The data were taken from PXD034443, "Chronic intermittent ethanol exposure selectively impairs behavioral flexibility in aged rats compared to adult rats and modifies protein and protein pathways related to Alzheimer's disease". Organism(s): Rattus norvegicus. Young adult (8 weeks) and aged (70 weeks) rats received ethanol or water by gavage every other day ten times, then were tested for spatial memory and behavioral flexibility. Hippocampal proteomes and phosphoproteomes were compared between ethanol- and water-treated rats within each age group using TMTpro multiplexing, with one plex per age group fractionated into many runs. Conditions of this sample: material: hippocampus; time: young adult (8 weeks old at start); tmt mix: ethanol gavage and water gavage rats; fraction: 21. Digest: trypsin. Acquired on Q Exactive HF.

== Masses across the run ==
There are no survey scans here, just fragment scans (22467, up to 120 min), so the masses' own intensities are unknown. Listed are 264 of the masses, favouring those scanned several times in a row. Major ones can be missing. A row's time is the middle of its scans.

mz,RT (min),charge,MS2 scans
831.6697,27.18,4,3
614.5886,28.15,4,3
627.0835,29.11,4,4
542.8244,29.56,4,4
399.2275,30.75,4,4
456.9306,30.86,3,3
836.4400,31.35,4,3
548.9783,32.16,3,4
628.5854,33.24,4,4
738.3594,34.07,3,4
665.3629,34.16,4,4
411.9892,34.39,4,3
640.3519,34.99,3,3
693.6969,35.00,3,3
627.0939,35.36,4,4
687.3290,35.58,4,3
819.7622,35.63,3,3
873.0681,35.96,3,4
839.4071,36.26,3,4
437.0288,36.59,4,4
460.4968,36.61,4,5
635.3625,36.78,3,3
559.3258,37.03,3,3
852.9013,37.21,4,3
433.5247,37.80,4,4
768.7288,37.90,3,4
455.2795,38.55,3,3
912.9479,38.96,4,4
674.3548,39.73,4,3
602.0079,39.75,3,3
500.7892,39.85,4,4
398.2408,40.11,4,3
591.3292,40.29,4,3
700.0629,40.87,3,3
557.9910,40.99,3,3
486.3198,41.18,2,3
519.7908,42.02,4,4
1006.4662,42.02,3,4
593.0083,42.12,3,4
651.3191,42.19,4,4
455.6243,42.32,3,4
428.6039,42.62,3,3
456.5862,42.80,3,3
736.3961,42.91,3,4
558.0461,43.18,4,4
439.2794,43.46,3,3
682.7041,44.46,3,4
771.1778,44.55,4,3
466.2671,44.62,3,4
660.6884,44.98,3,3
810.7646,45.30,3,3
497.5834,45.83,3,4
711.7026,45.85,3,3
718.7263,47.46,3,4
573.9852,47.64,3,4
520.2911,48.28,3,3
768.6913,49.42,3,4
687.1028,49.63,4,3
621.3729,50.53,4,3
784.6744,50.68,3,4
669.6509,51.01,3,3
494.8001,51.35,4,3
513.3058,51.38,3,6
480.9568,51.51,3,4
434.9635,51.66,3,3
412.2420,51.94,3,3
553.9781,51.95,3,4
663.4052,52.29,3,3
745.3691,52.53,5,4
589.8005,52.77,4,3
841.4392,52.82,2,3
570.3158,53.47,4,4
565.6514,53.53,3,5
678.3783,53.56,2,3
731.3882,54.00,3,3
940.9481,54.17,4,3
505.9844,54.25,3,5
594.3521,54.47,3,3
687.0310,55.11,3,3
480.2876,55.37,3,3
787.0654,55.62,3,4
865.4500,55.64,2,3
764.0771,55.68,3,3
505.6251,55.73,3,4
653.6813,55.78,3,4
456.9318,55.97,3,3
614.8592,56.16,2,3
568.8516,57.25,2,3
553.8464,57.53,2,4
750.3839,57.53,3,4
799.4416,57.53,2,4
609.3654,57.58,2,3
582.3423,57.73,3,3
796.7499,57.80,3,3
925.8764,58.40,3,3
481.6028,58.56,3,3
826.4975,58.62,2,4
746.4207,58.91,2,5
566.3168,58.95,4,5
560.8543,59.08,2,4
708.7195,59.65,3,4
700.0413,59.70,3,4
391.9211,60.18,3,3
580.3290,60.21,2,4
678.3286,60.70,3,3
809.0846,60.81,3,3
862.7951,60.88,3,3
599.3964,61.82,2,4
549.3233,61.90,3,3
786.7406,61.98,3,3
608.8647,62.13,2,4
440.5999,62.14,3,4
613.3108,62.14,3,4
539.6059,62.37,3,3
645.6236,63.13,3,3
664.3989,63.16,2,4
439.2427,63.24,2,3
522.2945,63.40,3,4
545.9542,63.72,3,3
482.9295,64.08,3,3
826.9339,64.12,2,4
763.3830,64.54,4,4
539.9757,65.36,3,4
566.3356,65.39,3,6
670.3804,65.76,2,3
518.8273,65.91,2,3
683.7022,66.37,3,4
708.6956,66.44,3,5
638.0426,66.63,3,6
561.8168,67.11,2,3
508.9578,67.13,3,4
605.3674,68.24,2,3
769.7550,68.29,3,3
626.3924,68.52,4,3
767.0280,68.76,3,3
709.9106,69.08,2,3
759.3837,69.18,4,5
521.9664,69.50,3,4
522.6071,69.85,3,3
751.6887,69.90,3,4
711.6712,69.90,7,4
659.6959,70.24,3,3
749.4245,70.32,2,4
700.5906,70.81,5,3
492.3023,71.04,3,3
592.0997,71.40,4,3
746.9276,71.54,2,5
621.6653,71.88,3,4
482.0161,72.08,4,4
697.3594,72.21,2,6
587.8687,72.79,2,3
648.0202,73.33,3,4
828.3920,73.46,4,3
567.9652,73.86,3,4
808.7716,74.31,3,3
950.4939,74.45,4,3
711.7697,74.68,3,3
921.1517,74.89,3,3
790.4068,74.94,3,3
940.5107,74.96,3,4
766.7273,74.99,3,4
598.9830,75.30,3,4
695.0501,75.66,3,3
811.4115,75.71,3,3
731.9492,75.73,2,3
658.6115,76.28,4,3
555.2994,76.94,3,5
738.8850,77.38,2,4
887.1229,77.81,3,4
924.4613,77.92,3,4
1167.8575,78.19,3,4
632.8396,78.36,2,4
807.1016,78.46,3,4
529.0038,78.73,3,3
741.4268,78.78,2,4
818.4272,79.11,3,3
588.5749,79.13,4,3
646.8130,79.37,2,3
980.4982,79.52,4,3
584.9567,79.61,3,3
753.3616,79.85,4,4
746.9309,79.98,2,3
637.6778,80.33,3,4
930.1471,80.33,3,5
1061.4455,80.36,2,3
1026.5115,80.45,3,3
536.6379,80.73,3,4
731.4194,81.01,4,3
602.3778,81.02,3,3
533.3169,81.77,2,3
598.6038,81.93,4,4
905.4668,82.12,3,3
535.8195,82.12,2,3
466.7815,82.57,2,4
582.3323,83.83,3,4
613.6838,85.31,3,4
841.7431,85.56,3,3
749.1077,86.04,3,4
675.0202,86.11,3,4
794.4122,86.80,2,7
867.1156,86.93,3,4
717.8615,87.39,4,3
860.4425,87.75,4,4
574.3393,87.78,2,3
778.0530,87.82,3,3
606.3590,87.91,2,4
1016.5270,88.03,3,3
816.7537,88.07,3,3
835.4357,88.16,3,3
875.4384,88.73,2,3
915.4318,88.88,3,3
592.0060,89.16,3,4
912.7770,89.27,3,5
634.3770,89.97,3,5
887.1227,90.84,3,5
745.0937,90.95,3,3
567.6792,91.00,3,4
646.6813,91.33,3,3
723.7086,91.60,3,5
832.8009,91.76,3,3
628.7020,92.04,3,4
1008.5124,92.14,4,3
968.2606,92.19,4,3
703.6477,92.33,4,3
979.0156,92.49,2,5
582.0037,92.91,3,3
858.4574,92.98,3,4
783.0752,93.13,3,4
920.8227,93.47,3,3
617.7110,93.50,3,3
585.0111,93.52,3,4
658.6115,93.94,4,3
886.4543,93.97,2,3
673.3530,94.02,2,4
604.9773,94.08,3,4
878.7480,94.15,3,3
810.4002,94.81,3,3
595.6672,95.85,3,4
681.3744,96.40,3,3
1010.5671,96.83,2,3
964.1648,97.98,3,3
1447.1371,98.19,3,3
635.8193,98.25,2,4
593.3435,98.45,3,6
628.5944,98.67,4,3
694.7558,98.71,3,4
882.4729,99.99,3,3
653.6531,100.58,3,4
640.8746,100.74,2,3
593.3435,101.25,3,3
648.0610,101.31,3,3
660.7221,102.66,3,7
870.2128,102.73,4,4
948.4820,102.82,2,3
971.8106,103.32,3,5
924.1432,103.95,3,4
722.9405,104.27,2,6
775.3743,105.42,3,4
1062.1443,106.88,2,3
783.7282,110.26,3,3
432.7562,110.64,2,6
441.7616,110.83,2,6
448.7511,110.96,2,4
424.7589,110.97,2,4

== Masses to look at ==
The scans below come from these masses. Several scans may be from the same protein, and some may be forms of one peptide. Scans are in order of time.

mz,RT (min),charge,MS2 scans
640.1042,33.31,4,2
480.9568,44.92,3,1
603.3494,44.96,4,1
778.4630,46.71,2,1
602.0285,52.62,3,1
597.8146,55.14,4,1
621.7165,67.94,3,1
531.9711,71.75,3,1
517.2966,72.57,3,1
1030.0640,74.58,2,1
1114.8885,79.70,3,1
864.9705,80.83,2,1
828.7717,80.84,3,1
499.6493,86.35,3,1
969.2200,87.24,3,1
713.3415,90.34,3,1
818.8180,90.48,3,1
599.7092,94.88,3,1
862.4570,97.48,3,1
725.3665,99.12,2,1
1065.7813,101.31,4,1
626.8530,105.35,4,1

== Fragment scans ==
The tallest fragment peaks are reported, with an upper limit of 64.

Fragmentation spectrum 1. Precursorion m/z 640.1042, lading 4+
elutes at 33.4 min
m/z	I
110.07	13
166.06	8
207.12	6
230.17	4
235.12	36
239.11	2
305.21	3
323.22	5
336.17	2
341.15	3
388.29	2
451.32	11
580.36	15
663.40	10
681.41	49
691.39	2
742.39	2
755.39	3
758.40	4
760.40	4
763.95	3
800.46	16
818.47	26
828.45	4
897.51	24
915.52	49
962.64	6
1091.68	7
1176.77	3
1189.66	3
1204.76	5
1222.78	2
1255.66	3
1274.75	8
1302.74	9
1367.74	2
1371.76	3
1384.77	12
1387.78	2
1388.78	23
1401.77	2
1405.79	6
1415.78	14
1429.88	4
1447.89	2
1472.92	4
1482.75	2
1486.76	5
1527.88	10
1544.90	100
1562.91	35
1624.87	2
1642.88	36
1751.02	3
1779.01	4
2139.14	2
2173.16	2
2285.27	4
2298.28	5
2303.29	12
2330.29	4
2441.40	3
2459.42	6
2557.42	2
Explained peaks:
mz,ion
451.32,y1+
580.36,y2+
681.41,y3+
818.47,y4+
915.52,y5+
1255.66,y8+
1189.66,b4+
1302.74,b5+
1642.88,b8+
663.40,y3-H2O+
800.46,y4-H2O+
897.51,y5-H2O+
962.64,b3-H3PO4+
1091.68,b4-H3PO4+
1204.76,b5-H3PO4+
691.39,b6-H2O++
1429.88,b7-H3PO4+
1544.90,b8-H3PO4+
1624.87,b8-H2O+
1779.01,b10-H3PO4+
1274.75,a5+
207.12,PH-CO internal
235.12,PH internal
239.11,HT internal
336.17,PHT internal
341.15,PQD internal
110.07,H immonium
305.21,cleaved tag
Top candidate: (tmtpro)-RK(tmtpro)S(ph)ELPQDPHTEK(tmtpro)
Confidence in the match: highly likely, 85%
Alternative assignments: something unlisted - less likely, 15%

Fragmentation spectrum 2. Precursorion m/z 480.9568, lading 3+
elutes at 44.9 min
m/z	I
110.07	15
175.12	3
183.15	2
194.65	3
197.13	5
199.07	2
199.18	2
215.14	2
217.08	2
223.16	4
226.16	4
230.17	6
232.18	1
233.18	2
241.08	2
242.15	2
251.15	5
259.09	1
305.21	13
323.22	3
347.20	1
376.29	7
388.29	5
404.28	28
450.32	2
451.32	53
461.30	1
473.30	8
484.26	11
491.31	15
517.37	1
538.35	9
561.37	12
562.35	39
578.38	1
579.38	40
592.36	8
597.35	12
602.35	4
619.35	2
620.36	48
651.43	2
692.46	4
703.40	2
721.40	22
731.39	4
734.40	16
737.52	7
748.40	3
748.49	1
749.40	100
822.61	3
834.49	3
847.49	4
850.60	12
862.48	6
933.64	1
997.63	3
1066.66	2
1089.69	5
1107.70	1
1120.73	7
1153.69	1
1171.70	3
Explained peaks:
mz,ion
451.32,y1+
226.16,y1++
579.38,y2+
692.46,y3+
404.28,b1+
491.31,b2+
620.36,b3+
749.40,b4+
862.48,b5+
561.37,y2-H2O+
562.35,y2-NH3+
473.30,b2-H2O+
602.35,b3-H2O+
731.39,b4-H2O+
376.29,a1+
592.36,a3+
721.40,a4+
834.49,a5+
199.07,SE-H2O internal
217.08,SE internal
241.08,EE-H2O internal
242.15,IQ internal
259.09,EE internal
305.21,cleaved tag
Top candidate: (tmtpro)-VSEEIQK(tmtpro)
Confidence in the match: almost certain, 99%
Alternative assignments: none

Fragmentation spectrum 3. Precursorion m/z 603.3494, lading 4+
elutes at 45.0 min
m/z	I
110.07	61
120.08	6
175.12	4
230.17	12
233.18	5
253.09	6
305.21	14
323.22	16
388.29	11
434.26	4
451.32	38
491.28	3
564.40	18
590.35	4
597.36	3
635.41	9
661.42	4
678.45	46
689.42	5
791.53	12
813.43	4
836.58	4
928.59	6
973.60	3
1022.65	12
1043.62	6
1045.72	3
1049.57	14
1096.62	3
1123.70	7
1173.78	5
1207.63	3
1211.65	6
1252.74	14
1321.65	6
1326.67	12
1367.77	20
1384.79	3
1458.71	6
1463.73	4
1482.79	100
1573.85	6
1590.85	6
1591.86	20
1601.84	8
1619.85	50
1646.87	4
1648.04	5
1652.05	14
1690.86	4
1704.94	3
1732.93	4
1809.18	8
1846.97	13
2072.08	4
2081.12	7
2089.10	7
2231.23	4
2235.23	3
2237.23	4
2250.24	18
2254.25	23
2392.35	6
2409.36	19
Explained peaks:
mz,ion
451.32,y1+
564.40,y2+
678.45,y3+
791.53,y4+
928.59,y5+
1043.62,y6+
434.26,b1+
491.28,b2+
590.35,b3+
1022.65,b4+
1123.70,b5+
1252.74,b6+
1367.77,b7+
1482.79,b8+
1619.85,b9+
1732.93,b10+
1846.97,b11+
661.42,y3-NH3+
1601.84,b9-H2O+
1591.86,a9+
1704.94,a10+
253.09,DH internal
110.07,H immonium
305.21,cleaved tag
Top candidate: (tmtpro)-EGVK(tmtpro)TEN(deam)DHINLK(tmtpro)
Confidence in the match: almost certain, 99%
Alternative assignments: none

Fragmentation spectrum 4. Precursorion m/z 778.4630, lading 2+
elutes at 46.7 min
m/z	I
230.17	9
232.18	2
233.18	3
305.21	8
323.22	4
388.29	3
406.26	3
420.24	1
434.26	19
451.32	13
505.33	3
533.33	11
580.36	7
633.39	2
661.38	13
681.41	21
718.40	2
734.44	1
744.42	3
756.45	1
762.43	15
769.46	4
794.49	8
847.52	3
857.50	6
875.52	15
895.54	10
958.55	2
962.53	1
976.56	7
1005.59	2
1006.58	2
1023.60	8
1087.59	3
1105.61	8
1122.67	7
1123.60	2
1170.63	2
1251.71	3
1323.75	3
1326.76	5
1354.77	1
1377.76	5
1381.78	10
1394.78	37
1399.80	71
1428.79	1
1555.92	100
Explained peaks:
mz,ion
451.32,y1+
580.36,y2+
681.41,y3+
794.49,y4+
895.54,y5+
1023.60,y6+
1122.67,y7+
434.26,b1+
533.33,b2+
661.38,b3+
762.43,b4+
875.52,b5+
976.56,b6+
1105.61,b7+
1005.59,y6-H2O+
1006.58,y6-NH3+
744.42,b4-H2O+
857.50,b5-H2O+
958.55,b6-H2O+
1087.59,b7-H2O+
406.26,a1+
505.33,a2+
633.39,a3+
847.52,a5+
769.46,precursor-H2O++
1555.92,precursor+
305.21,cleaved tag
Top candidate: (tmtpro)-EVQTITEK(tmtpro)
Confidence in the match: almost certain, 99%
Alternative assignments: none

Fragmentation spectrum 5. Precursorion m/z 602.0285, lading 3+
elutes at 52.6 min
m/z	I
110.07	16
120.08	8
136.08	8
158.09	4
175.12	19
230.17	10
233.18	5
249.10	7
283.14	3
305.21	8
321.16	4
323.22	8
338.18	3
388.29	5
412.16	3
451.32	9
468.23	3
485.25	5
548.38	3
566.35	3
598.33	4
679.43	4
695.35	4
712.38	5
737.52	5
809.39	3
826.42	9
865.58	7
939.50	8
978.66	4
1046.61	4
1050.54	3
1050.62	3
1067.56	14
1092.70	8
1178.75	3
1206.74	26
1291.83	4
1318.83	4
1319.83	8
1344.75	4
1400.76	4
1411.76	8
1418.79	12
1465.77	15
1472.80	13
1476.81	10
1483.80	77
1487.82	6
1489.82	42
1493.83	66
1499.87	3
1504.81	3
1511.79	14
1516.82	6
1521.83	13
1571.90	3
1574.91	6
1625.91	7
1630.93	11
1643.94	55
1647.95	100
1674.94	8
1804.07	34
Explained peaks:
mz,ion
175.12,y1+
338.18,y2+
485.25,y3+
598.33,y4+
712.38,y5+
826.42,y6+
939.50,y7+
1067.56,y8+
737.52,b1+
865.58,b2+
978.66,b3+
1092.70,b4+
1206.74,b5+
1319.83,b6+
158.09,y1-NH3+
321.16,y2-NH3+
468.23,y3-NH3+
695.35,y5-NH3+
809.39,y6-NH3+
1050.54,y8-NH3+
1178.75,a5+
1291.83,a6+
1804.07,precursor+
120.08,F immonium
136.08,Y immonium
305.21,cleaved tag
Top candidate: (tmtpro)-K(tmtpro)QINNIFYR
Confidence in the match: almost certain, 99%
Alternative assignments: none

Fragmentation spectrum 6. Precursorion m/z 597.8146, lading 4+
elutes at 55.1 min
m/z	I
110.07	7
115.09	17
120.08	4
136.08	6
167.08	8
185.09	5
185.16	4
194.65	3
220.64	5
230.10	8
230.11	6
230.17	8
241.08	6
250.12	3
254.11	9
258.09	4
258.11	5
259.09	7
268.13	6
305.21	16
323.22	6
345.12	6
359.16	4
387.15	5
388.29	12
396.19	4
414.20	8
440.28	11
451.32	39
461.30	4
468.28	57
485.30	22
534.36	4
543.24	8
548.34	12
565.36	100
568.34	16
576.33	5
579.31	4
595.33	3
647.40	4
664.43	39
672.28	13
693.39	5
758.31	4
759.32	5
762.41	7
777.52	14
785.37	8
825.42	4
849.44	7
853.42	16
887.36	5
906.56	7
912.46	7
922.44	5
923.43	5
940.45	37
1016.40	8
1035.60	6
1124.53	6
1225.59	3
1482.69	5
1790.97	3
Explained peaks:
mz,ion
451.32,y1+
565.36,y2+
664.43,y3+
777.52,y4+
906.56,y5+
1035.60,y6+
468.28,b1+
693.39,b3+
853.42,b4+
940.45,b5+
1124.53,b7+
1225.59,b8+
1482.69,b10+
548.34,y2-NH3+
647.40,y3-NH3+
579.31,b2-NH3+
922.44,b5-H2O+
923.43,b5-NH3+
440.28,a1+
568.34,a2+
825.42,a4+
912.46,a5+
167.08,SP-H2O internal
185.09,SP internal
230.10,PC(cam)-CO internal
230.11,TQ internal
241.08,EE-H2O internal
258.09,PC(cam) internal
258.11,QE internal
259.09,EE internal
345.12,PC(cam)S internal
359.16,TQE internal
387.15,QEE internal
414.20,PSTQ internal
543.24,PSTQE internal
672.28,PSTQEE internal
136.08,Y immonium
305.21,cleaved tag
Top candidate: (tmtpro)-YQPC(cam)SPSTQEELVNK(tmtpro)
Confidence in the match: almost certain, 99%
Alternative assignments: none

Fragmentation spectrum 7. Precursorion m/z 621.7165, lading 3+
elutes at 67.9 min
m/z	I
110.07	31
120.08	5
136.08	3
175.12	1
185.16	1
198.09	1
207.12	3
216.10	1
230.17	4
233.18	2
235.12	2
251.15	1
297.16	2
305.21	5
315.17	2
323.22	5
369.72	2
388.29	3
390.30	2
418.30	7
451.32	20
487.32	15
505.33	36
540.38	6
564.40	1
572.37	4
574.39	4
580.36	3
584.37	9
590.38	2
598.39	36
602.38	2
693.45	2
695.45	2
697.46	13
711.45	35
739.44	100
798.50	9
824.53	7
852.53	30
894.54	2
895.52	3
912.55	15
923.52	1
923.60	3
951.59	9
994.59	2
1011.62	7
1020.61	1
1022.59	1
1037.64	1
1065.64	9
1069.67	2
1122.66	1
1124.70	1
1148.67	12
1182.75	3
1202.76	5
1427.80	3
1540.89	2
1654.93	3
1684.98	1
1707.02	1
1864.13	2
Explained peaks:
mz,ion
451.32,y1+
598.39,y2+
697.46,y3+
798.50,y4+
912.55,y5+
1011.62,y6+
1124.70,y7+
418.30,b1+
505.33,b2+
602.38,b3+
739.44,b4+
852.53,b5+
951.59,b6+
1065.64,b7+
894.54,y5-H2O+
895.52,y5-NH3+
994.59,y6-NH3+
487.32,b2-H2O+
584.37,b3-H2O+
1148.67,b8-H2O+
390.30,a1+
574.39,a3+
711.45,a4+
824.53,a5+
923.60,a6+
1037.64,a7+
198.09,NT-H2O internal
207.12,PH-CO internal
216.10,NT internal
235.12,PH internal
251.15,HL internal
297.16,VNT-H2O internal
315.17,VNT internal
110.07,H immonium
120.08,F immonium
305.21,cleaved tag
Top candidate: (tmtpro)-LSPHLVNTVFK(tmtpro)
Confidence in the match: almost certain, 99%
Alternative assignments: none

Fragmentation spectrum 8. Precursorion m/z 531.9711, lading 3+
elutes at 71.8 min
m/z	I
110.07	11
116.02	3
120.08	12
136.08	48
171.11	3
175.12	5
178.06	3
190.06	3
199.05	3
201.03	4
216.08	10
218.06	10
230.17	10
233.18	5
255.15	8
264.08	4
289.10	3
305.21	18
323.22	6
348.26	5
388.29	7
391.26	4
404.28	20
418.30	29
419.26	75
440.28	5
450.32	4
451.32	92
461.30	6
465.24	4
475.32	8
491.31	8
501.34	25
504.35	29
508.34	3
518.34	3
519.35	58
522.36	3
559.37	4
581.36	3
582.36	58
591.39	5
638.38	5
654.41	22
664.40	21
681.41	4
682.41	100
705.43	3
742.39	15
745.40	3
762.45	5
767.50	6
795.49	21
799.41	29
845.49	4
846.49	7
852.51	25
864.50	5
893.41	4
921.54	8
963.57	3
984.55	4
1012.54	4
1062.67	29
Explained peaks:
mz,ion
451.32,y1+
582.36,y2+
742.39,y3+
799.41,y4+
418.30,b1+
519.35,b2+
682.41,b3+
795.49,b4+
852.51,b5+
1012.54,b6+
501.34,b2-H2O+
664.40,b3-H2O+
654.41,a3+
767.50,a4+
984.55,a6+
171.11,LG internal
190.06,GC(cam)-CO internal
218.06,GC(cam) internal
136.08,Y immonium
305.21,cleaved tag
Top candidate: (tmtpro)-LTYLGC(cam)MK(tmtpro)
Confidence in the match: almost certain, 99%
Alternative assignments: none

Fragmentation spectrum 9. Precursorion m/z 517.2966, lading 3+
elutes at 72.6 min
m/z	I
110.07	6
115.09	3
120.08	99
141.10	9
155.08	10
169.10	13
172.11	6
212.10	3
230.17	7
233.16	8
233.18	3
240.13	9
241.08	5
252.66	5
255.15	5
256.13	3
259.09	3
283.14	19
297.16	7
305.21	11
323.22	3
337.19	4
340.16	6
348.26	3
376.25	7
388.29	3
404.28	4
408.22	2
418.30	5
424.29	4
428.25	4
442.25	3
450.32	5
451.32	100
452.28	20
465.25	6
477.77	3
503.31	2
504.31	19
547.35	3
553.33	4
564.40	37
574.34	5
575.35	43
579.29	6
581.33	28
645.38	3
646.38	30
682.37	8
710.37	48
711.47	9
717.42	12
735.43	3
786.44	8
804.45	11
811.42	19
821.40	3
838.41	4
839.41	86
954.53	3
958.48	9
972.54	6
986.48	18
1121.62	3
Explained peaks:
mz,ion
451.32,y1+
564.40,y2+
711.47,y3+
452.28,b1+
581.33,b2+
710.37,b3+
839.41,b4+
986.48,b5+
821.40,b4-H2O+
424.29,a1+
553.33,a2+
682.37,a3+
811.42,a4+
958.48,a5+
241.08,EE-H2O internal
259.09,EE internal
120.08,F immonium
305.21,cleaved tag
Top candidate: (tmtpro)-FEEEFIK(tmtpro)
Confidence in the match: highly likely, 90%
Alternative assignments: none

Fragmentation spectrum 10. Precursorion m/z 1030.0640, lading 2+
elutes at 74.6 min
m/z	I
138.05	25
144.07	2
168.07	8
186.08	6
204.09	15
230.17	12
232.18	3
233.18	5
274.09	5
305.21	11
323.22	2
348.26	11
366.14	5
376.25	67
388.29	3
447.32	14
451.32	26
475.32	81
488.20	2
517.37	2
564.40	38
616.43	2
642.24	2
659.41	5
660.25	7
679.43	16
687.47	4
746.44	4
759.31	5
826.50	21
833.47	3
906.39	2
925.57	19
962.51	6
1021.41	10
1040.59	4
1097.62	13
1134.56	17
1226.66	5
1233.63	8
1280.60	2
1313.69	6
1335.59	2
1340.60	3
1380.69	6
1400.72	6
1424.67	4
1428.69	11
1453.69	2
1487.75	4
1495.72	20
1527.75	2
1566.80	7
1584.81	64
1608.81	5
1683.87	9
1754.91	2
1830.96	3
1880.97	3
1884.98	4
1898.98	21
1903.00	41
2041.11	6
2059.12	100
Explained peaks:
mz,ion
451.32,y1+
564.40,y2+
679.43,y3+
826.50,y4+
925.57,y5+
1040.59,y6+
1097.62,y7+
1226.66,y8+
1313.69,y9+
1400.72,y10+
1487.75,y11+
1584.81,y12+
1683.87,y13+
376.25,b1+
475.32,b2+
659.41,b4+
746.44,b5+
833.47,b6+
962.51,b7+
1134.56,b9+
1233.63,b10+
1380.69,b11+
1495.72,b12+
1608.81,b13+
1566.80,y12-H2O+
348.26,a1+
447.32,a2+
2059.12,precursor+
488.20,PSSSE internal
305.21,cleaved tag
Top candidate: (tmtpro)-AVPSSSEGDVFDLK(tmtpro)
Confidence in the match: almost certain, 99%
Alternative assignments: none

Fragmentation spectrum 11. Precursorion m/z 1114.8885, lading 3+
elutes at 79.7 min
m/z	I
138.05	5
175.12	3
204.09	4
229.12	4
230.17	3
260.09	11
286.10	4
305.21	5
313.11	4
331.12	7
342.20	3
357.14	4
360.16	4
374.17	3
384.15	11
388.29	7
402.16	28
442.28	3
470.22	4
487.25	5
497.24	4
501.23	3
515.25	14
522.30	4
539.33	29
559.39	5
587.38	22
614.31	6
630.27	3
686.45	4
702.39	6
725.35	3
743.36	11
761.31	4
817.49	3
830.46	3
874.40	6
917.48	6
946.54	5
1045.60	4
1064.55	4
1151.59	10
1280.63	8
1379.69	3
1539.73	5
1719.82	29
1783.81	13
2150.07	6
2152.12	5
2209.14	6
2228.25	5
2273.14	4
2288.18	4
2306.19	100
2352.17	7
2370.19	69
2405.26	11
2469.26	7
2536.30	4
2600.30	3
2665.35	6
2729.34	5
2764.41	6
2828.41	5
Explained peaks: none
Top candidate: unidentified

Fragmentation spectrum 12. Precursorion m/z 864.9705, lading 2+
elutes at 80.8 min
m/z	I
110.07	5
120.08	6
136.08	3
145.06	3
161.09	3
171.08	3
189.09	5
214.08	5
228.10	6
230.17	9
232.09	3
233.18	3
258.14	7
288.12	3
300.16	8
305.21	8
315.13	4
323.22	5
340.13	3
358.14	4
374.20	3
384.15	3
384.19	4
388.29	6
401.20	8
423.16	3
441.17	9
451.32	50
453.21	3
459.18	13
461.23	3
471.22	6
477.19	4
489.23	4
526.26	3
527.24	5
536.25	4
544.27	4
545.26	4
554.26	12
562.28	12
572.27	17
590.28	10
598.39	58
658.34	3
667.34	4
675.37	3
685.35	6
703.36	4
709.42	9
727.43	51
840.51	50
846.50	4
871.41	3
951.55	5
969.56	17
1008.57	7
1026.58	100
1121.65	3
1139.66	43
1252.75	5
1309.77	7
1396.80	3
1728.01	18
Explained peaks:
mz,ion
451.32,y1+
598.39,y2+
727.43,y3+
840.51,y4+
969.56,y5+
1026.58,y6+
1139.66,y7+
1252.75,y8+
1309.77,y9+
1396.80,y10+
189.09,b2+
477.19,b6+
590.28,b7+
703.36,b8+
709.42,y3-H2O+
951.55,y5-H2O+
1008.57,y6-H2O+
1121.65,y7-H2O+
171.08,b2-H2O+
228.10,b3-H2O+
315.13,b4-H2O+
459.18,b6-H2O+
572.27,b7-H2O+
685.35,b8-H2O+
871.41,b10-H2O+
161.09,a2+
562.28,a7+
675.37,a8+
145.06,SG internal
214.08,SGS-H2O internal
232.09,SGS internal
258.14,SGL internal
300.16,LGE internal
120.08,F immonium
305.21,cleaved tag
Top candidate: TSGSSGLLGELEFK(tmtpro)
Confidence in the match: almost certain, 99%
Alternative assignments: none

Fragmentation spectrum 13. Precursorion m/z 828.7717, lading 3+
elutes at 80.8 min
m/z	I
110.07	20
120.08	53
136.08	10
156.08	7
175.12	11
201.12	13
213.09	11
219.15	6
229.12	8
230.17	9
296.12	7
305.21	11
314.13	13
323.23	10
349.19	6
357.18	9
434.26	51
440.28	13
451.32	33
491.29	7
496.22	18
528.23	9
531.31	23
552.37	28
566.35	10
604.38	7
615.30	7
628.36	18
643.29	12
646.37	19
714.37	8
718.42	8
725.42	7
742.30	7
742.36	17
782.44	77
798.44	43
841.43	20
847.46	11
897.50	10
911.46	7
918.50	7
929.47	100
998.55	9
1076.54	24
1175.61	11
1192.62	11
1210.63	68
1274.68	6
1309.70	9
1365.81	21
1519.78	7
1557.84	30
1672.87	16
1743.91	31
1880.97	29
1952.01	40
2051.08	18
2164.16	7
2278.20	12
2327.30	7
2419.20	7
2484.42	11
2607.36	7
Explained peaks:
mz,ion
451.32,y1+
552.37,y2+
798.44,y4+
897.50,y5+
998.55,y6+
1210.63,y8+
1309.70,y9+
434.26,b1+
531.31,b2+
628.36,b3+
725.42,b4+
782.44,b5+
929.47,b6+
1076.54,b7+
1175.61,b8+
1274.68,b9+
1192.62,y8-H2O+
911.46,b6-H2O+
201.12,TV internal
213.09,PD internal
296.12,PDT-H2O internal
314.13,PDT internal
349.19,PPPG internal
496.22,PPPGM(ox) internal
528.23,PDTVD internal
643.29,PPPGM(ox)F internal
120.08,F immonium
305.21,cleaved tag
Top candidate: (tmtpro)-EPPPGM(ox)FVVPDTVDMTK(tmtpro)
Confidence in the match: almost certain, 99%
Alternative assignments: none

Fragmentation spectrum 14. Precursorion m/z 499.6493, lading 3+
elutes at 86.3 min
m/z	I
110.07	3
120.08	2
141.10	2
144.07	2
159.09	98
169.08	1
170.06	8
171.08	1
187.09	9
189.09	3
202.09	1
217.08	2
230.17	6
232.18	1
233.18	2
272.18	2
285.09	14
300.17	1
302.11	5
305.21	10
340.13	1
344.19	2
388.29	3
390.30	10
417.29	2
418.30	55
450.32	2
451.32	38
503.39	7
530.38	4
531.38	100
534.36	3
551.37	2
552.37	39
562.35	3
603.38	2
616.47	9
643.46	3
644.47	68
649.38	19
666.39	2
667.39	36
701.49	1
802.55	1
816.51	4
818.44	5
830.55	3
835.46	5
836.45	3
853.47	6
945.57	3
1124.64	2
Explained peaks:
mz,ion
451.32,y1+
552.37,y2+
667.39,y3+
853.47,y4+
418.30,b1+
531.38,b2+
644.47,b3+
830.55,b4+
945.57,b5+
534.36,y2-H2O+
649.38,y3-H2O+
835.46,y4-H2O+
836.45,y4-NH3+
390.30,a1+
503.39,a2+
616.47,a3+
802.55,a4+
189.09,DT-CO internal
217.08,DT internal
272.18,LW-CO internal
300.17,LW internal
302.11,WD internal
159.09,W immonium
305.21,cleaved tag
Top candidate: (tmtpro)-LLLWDTK(tmtpro)
Confidence in the match: almost certain, 99%
Alternative assignments: none

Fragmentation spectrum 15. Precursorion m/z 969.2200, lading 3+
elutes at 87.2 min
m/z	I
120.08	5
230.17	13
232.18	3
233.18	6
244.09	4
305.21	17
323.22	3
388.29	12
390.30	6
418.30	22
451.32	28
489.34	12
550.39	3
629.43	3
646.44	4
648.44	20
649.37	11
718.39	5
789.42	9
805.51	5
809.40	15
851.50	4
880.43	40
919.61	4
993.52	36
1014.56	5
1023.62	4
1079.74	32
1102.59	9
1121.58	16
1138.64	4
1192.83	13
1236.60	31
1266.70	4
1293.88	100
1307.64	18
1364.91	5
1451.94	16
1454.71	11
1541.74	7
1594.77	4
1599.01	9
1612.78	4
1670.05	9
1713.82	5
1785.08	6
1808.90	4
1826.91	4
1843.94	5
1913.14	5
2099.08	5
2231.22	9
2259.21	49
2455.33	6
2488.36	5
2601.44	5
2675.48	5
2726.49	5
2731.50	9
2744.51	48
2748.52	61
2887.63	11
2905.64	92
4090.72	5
Explained peaks:
mz,ion
451.32,y1+
550.39,y2+
1079.74,y4+
1192.83,y5+
1293.88,y6+
1364.91,y7+
1451.94,y8+
1599.01,y9+
1670.05,y10+
1785.08,y11+
1913.14,y12+
2488.36,y17+
418.30,b1+
489.34,b2+
649.37,b3+
809.40,b4+
880.43,b5+
993.52,b6+
1121.58,b7+
1236.60,b8+
1307.64,b9+
1454.71,b10+
1541.74,b11+
1612.78,b12+
1713.82,b13+
1826.91,b14+
2259.21,b15+
2455.33,b17+
629.43,y3-H2O+
1594.77,b12-H2O+
1808.90,b14-H2O+
390.30,a1+
2231.22,a15+
2905.64,precursor+
244.09,QD internal
120.08,F immonium
305.21,cleaved tag
Top candidate: (tmtpro)-LAC(cam)C(cam)ALQDAFSATLK(tmtpro)PVK(tmtpro)
Confidence in the match: almost certain, 99%
Alternative assignments: none

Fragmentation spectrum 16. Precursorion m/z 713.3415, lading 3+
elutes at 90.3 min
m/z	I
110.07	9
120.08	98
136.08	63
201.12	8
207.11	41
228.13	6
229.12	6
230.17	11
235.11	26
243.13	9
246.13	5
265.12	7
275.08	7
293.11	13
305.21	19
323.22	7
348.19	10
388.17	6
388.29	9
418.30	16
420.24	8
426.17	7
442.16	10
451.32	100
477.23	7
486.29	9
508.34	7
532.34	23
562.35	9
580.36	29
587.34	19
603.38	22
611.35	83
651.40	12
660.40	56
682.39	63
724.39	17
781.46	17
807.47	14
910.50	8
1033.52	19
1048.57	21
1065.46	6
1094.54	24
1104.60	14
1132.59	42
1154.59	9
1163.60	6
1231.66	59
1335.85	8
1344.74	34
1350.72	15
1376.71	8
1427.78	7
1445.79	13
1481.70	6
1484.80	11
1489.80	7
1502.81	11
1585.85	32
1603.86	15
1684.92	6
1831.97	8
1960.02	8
Explained peaks:
mz,ion
451.32,y1+
611.35,y2+
682.39,y3+
781.46,y4+
910.50,y5+
235.11,b2+
348.19,b3+
477.23,b4+
1065.46,b8+
1481.70,y9-NH3+
207.11,a2+
201.12,EV-CO internal
229.12,EV internal
243.13,LE internal
265.12,EY-CO internal
293.11,EY internal
426.17,YDF internal
442.16,YYD internal
120.08,F immonium
136.08,Y immonium
305.21,cleaved tag
Top candidate: SFLEYYDFYEVAC(cam)K(tmtpro)
Confidence in the match: almost certain, 99%
Alternative assignments: none

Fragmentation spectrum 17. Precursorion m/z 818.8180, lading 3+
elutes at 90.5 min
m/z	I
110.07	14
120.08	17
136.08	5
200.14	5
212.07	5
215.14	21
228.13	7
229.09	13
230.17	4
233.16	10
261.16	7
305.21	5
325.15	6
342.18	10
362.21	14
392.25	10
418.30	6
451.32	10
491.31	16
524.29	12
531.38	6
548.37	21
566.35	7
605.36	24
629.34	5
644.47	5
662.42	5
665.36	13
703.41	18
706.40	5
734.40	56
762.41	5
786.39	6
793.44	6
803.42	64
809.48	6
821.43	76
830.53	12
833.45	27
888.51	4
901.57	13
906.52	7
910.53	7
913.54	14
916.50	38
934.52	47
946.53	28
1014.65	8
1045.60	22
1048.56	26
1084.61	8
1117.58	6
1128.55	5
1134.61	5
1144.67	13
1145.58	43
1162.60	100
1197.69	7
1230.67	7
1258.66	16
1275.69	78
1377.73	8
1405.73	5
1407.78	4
Explained peaks:
mz,ion
451.32,y1+
566.35,y2+
703.41,y3+
913.54,y5+
1084.61,y7+
1197.69,y8+
392.25,b1+
665.36,b3+
762.41,b4+
833.45,b5+
946.53,b6+
1045.60,b7+
1144.67,b8+
110.07,H immonium
305.21,cleaved tag
Top candidate: (tmtpro)-SLC(cam)PALVVILGNPIHDK(tmtpro)
Confidence in the match: almost certain, 99%
Alternative assignments: none
Further peaks fit a co-eluting peptide: (tmtpro)-LILADALC(cam)YAHTFNPK(tmtpro) [z=3] - b2+ 531.38, y2+ 548.37, b3+ 644.47, y3+ 662.42, y4+ 809.48, b5+ 830.53, b6+ 901.57, y5+ 910.53, b7+ 1014.65

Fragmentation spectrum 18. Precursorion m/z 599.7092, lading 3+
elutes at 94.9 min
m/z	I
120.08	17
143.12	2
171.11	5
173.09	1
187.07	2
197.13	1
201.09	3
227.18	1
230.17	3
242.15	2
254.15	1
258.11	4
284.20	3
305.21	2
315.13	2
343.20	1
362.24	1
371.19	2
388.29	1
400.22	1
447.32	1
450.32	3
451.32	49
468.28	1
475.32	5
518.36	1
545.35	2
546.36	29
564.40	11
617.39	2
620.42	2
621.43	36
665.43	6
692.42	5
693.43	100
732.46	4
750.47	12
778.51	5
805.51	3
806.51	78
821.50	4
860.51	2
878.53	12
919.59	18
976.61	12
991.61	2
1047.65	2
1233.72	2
Explained peaks:
mz,ion
451.32,y1+
564.40,y2+
621.43,y3+
750.47,y4+
821.50,y5+
878.53,y6+
991.61,y7+
362.24,b1+
475.32,b2+
546.36,b3+
693.43,b4+
806.51,b5+
919.59,b6+
976.61,b7+
1047.65,b8+
1233.72,b10+
732.46,y4-H2O+
860.51,y6-H2O+
447.32,a2+
518.36,a3+
665.43,a4+
778.51,a5+
143.12,LG-CO internal
171.11,LG internal
173.09,AE-CO internal
187.07,EG internal
201.09,AE internal
227.18,IL internal
242.15,LGA internal
258.11,GAE internal
284.20,ILG internal
315.13,GAEG internal
371.19,LGAE internal
120.08,F immonium
305.21,cleaved tag
Top candidate: (tmtpro)-GLAFILGAEGIK(tmtpro)
Confidence in the match: almost certain, 99%
Alternative assignments: none

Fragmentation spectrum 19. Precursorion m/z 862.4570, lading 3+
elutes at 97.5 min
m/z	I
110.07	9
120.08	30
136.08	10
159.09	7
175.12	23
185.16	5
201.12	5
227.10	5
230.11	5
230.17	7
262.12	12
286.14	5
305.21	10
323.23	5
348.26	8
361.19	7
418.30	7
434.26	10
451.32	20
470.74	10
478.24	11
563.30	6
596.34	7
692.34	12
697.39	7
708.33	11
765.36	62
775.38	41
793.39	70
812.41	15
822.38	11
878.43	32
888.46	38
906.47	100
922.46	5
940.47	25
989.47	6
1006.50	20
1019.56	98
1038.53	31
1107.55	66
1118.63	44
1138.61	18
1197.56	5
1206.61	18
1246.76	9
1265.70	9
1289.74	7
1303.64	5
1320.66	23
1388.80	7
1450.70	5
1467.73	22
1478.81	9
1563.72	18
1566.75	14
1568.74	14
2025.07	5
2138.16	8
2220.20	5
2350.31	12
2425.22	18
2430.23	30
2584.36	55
Explained peaks:
mz,ion
175.12,y1+
478.24,y4+
708.33,y6+
765.36,y7+
878.43,y8+
1006.50,y9+
1107.55,y10+
1206.61,y11+
1320.66,y12+
1467.73,y13+
434.26,b1+
563.30,b2+
692.34,b3+
793.39,b4+
906.47,b5+
1019.56,b6+
1118.63,b7+
1265.70,b8+
1478.81,b10+
989.47,y9-NH3+
1303.64,y12-NH3+
1450.70,y13-NH3+
775.38,b4-H2O+
888.46,b5-H2O+
201.12,VT internal
230.11,TQ internal
262.12,FN internal
361.19,VFN internal
120.08,F immonium
305.21,cleaved tag
Top candidate: (tmtpro)-EEETILVFNVTQLGTEATMR
Confidence in the match: almost certain, 99%
Alternative assignments: none

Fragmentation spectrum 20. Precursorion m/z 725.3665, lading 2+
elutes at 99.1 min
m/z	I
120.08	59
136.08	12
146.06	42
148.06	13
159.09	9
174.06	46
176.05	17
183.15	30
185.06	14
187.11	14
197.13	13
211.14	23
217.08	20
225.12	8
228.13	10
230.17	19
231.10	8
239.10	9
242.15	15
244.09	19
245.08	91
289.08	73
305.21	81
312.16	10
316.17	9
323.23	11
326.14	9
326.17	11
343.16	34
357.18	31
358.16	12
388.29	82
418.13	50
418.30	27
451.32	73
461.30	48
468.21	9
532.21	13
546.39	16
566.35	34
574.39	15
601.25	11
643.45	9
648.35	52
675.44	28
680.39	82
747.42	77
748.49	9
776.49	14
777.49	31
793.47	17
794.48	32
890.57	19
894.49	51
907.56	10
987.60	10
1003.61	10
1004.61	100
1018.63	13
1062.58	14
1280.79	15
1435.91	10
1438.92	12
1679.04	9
Explained peaks:
mz,ion
239.10,y2+
648.35,b3+
747.42,b4+
894.49,b5+
1062.58,b7-H2O+
120.08,F immonium
136.08,Y immonium
305.21,cleaved tag
Top candidate: (tmtpro)-EVDVFVSMGY
Confidence in the match: more likely than not, 65%
Alternative assignments: something unlisted - less likely, 35%

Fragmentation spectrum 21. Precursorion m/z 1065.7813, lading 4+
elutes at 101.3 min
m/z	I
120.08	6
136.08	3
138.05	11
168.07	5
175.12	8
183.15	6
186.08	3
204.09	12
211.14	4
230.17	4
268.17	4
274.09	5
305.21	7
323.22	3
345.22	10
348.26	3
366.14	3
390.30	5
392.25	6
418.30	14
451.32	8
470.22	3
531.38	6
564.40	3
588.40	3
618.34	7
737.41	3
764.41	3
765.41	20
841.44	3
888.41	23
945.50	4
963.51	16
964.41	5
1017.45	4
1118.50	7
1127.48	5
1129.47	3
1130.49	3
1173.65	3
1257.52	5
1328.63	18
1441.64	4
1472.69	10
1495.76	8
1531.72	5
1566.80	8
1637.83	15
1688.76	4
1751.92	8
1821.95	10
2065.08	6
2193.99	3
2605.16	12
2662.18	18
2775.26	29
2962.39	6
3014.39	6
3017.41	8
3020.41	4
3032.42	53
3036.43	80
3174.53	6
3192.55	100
Explained peaks:
mz,ion
175.12,y1+
888.41,y8+
1017.45,y9+
1118.50,y10+
1328.63,y12+
1472.69,y14+
1688.76,y16+
392.25,b1+
618.34,b3+
765.41,b4+
963.51,b6+
1173.65,b8+
945.50,b6-H2O+
737.41,a4+
268.17,GPL internal
470.22,PVASD internal
120.08,F immonium
305.21,cleaved tag
Top candidate: (tmtpro)-SPEFPTPLFSGPLEPVASDSVLSEGSPLTEPEESSPSR
Confidence in the match: highly likely, 90%
Alternative assignments: none

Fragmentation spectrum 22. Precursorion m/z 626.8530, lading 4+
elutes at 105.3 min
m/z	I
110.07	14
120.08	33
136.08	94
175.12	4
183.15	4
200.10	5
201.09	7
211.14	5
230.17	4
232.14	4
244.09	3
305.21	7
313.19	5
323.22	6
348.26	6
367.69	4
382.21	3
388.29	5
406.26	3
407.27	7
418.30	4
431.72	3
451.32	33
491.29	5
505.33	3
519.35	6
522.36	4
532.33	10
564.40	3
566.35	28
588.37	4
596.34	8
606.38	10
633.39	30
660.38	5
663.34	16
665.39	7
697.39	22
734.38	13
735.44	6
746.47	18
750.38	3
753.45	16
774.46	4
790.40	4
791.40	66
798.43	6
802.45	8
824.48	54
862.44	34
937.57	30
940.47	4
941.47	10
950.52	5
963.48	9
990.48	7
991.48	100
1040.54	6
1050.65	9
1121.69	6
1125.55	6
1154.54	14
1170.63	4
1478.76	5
Explained peaks:
mz,ion
451.32,y1+
566.35,y2+
697.39,y3+
798.43,y4+
418.30,b1+
505.33,b2+
606.38,b3+
753.45,b4+
824.48,b5+
937.57,b6+
1050.65,b7+
1121.69,b8+
1125.55,y8-NH3+
588.37,b3-H2O+
735.44,b4-H2O+
313.19,LAQ internal
120.08,F immonium
305.21,cleaved tag
Top candidate: (tmtpro)-LSTFAILAQLSADATMDK(tmtpro)
Confidence in the match: almost certain, 99%
Alternative assignments: none

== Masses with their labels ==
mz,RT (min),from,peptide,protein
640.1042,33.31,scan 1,(tmtpro)-RK(tmtpro)S(ph)ELPQDPHTEK(tmtpro),Ppp2r5c
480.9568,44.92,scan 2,(tmtpro)-VSEEIQK(tmtpro),Vps13c
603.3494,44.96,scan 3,(tmtpro)-EGVK(tmtpro)TEN(deam)DHINLK(tmtpro),Sumo3
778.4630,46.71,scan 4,(tmtpro)-EVQTITEK(tmtpro),Vps13c
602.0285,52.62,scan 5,(tmtpro)-K(tmtpro)QINNIFYR,Ppp2r5c
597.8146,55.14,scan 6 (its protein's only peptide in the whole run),(tmtpro)-YQPC(cam)SPSTQEELVNK(tmtpro),Gfm1 (rests on one peptide)
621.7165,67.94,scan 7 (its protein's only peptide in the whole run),(tmtpro)-LSPHLVNTVFK(tmtpro),Micu3 (rests on one peptide)
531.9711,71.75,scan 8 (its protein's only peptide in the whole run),(tmtpro)-LTYLGC(cam)MK(tmtpro),Rabgap1l (rests on one peptide)
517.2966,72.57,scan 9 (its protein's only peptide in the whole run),(tmtpro)-FEEEFIK(tmtpro),Snx9 (rests on one peptide)
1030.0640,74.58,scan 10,(tmtpro)-AVPSSSEGDVFDLK(tmtpro),Vps13c
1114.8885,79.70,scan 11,unknown,-
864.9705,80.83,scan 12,TSGSSGLLGELEFK(tmtpro),Arfgef3
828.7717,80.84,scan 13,(tmtpro)-EPPPGM(ox)FVVPDTVDMTK(tmtpro),Ube2z
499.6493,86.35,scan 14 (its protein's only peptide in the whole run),(tmtpro)-LLLWDTK(tmtpro),Wdr91 (rests on one peptide)
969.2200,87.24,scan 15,(tmtpro)-LAC(cam)C(cam)ALQDAFSATLK(tmtpro)PVK(tmtpro),Arfgef3
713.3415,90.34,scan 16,SFLEYYDFYEVAC(cam)K(tmtpro),Ube2z
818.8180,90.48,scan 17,(tmtpro)-SLC(cam)PALVVILGNPIHDK(tmtpro),Arfgef3
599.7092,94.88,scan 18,(tmtpro)-GLAFILGAEGIK(tmtpro),Arfgef3
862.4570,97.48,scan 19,(tmtpro)-EEETILVFNVTQLGTEATMR,Vps13c
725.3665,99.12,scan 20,(tmtpro)-EVDVFVSMGY (uncertain),"Hapln1, if the peptide is right"
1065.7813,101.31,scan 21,(tmtpro)-SPEFPTPLFSGPLEPVASDSVLSEGSPLTEPEESSPSR,Srpk2
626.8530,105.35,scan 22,(tmtpro)-LSTFAILAQLSADATMDK(tmtpro),Adgrb1

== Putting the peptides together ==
- Scans 1 and 5: 2 peptides of Serine/threonine-protein phosphatase 2A 56 kDa regulatory subunit (Ppp2r5c, A0A8I6A0C3). These scans cover residues 202-210 and 495-507 of its 524 residues.
- Scans 2, 4, 10 and 19: 4 peptides of Vacuolar protein sorting 13 homolog C (Vps13c, A0A8I5ZYI1). These scans cover residues 420-426, 928-947, 1053-1060 and 1583-1596 of its 3622 residues.
- Scans 12, 15, 17 and 18: 4 peptides of ARFGEF family member 3 (Arfgef3, A0A8I5ZMK5). These scans cover residues 259-275, 886-897, 1043-1056 and 1602-1619 of its 2171 residues.
- Scans 13 and 16: 2 peptides of Ubiquitin-conjugating enzyme E2 Z (Ube2z, Q3B7D1). These scans cover residues 116-132 and 276-289 of its 356 residues.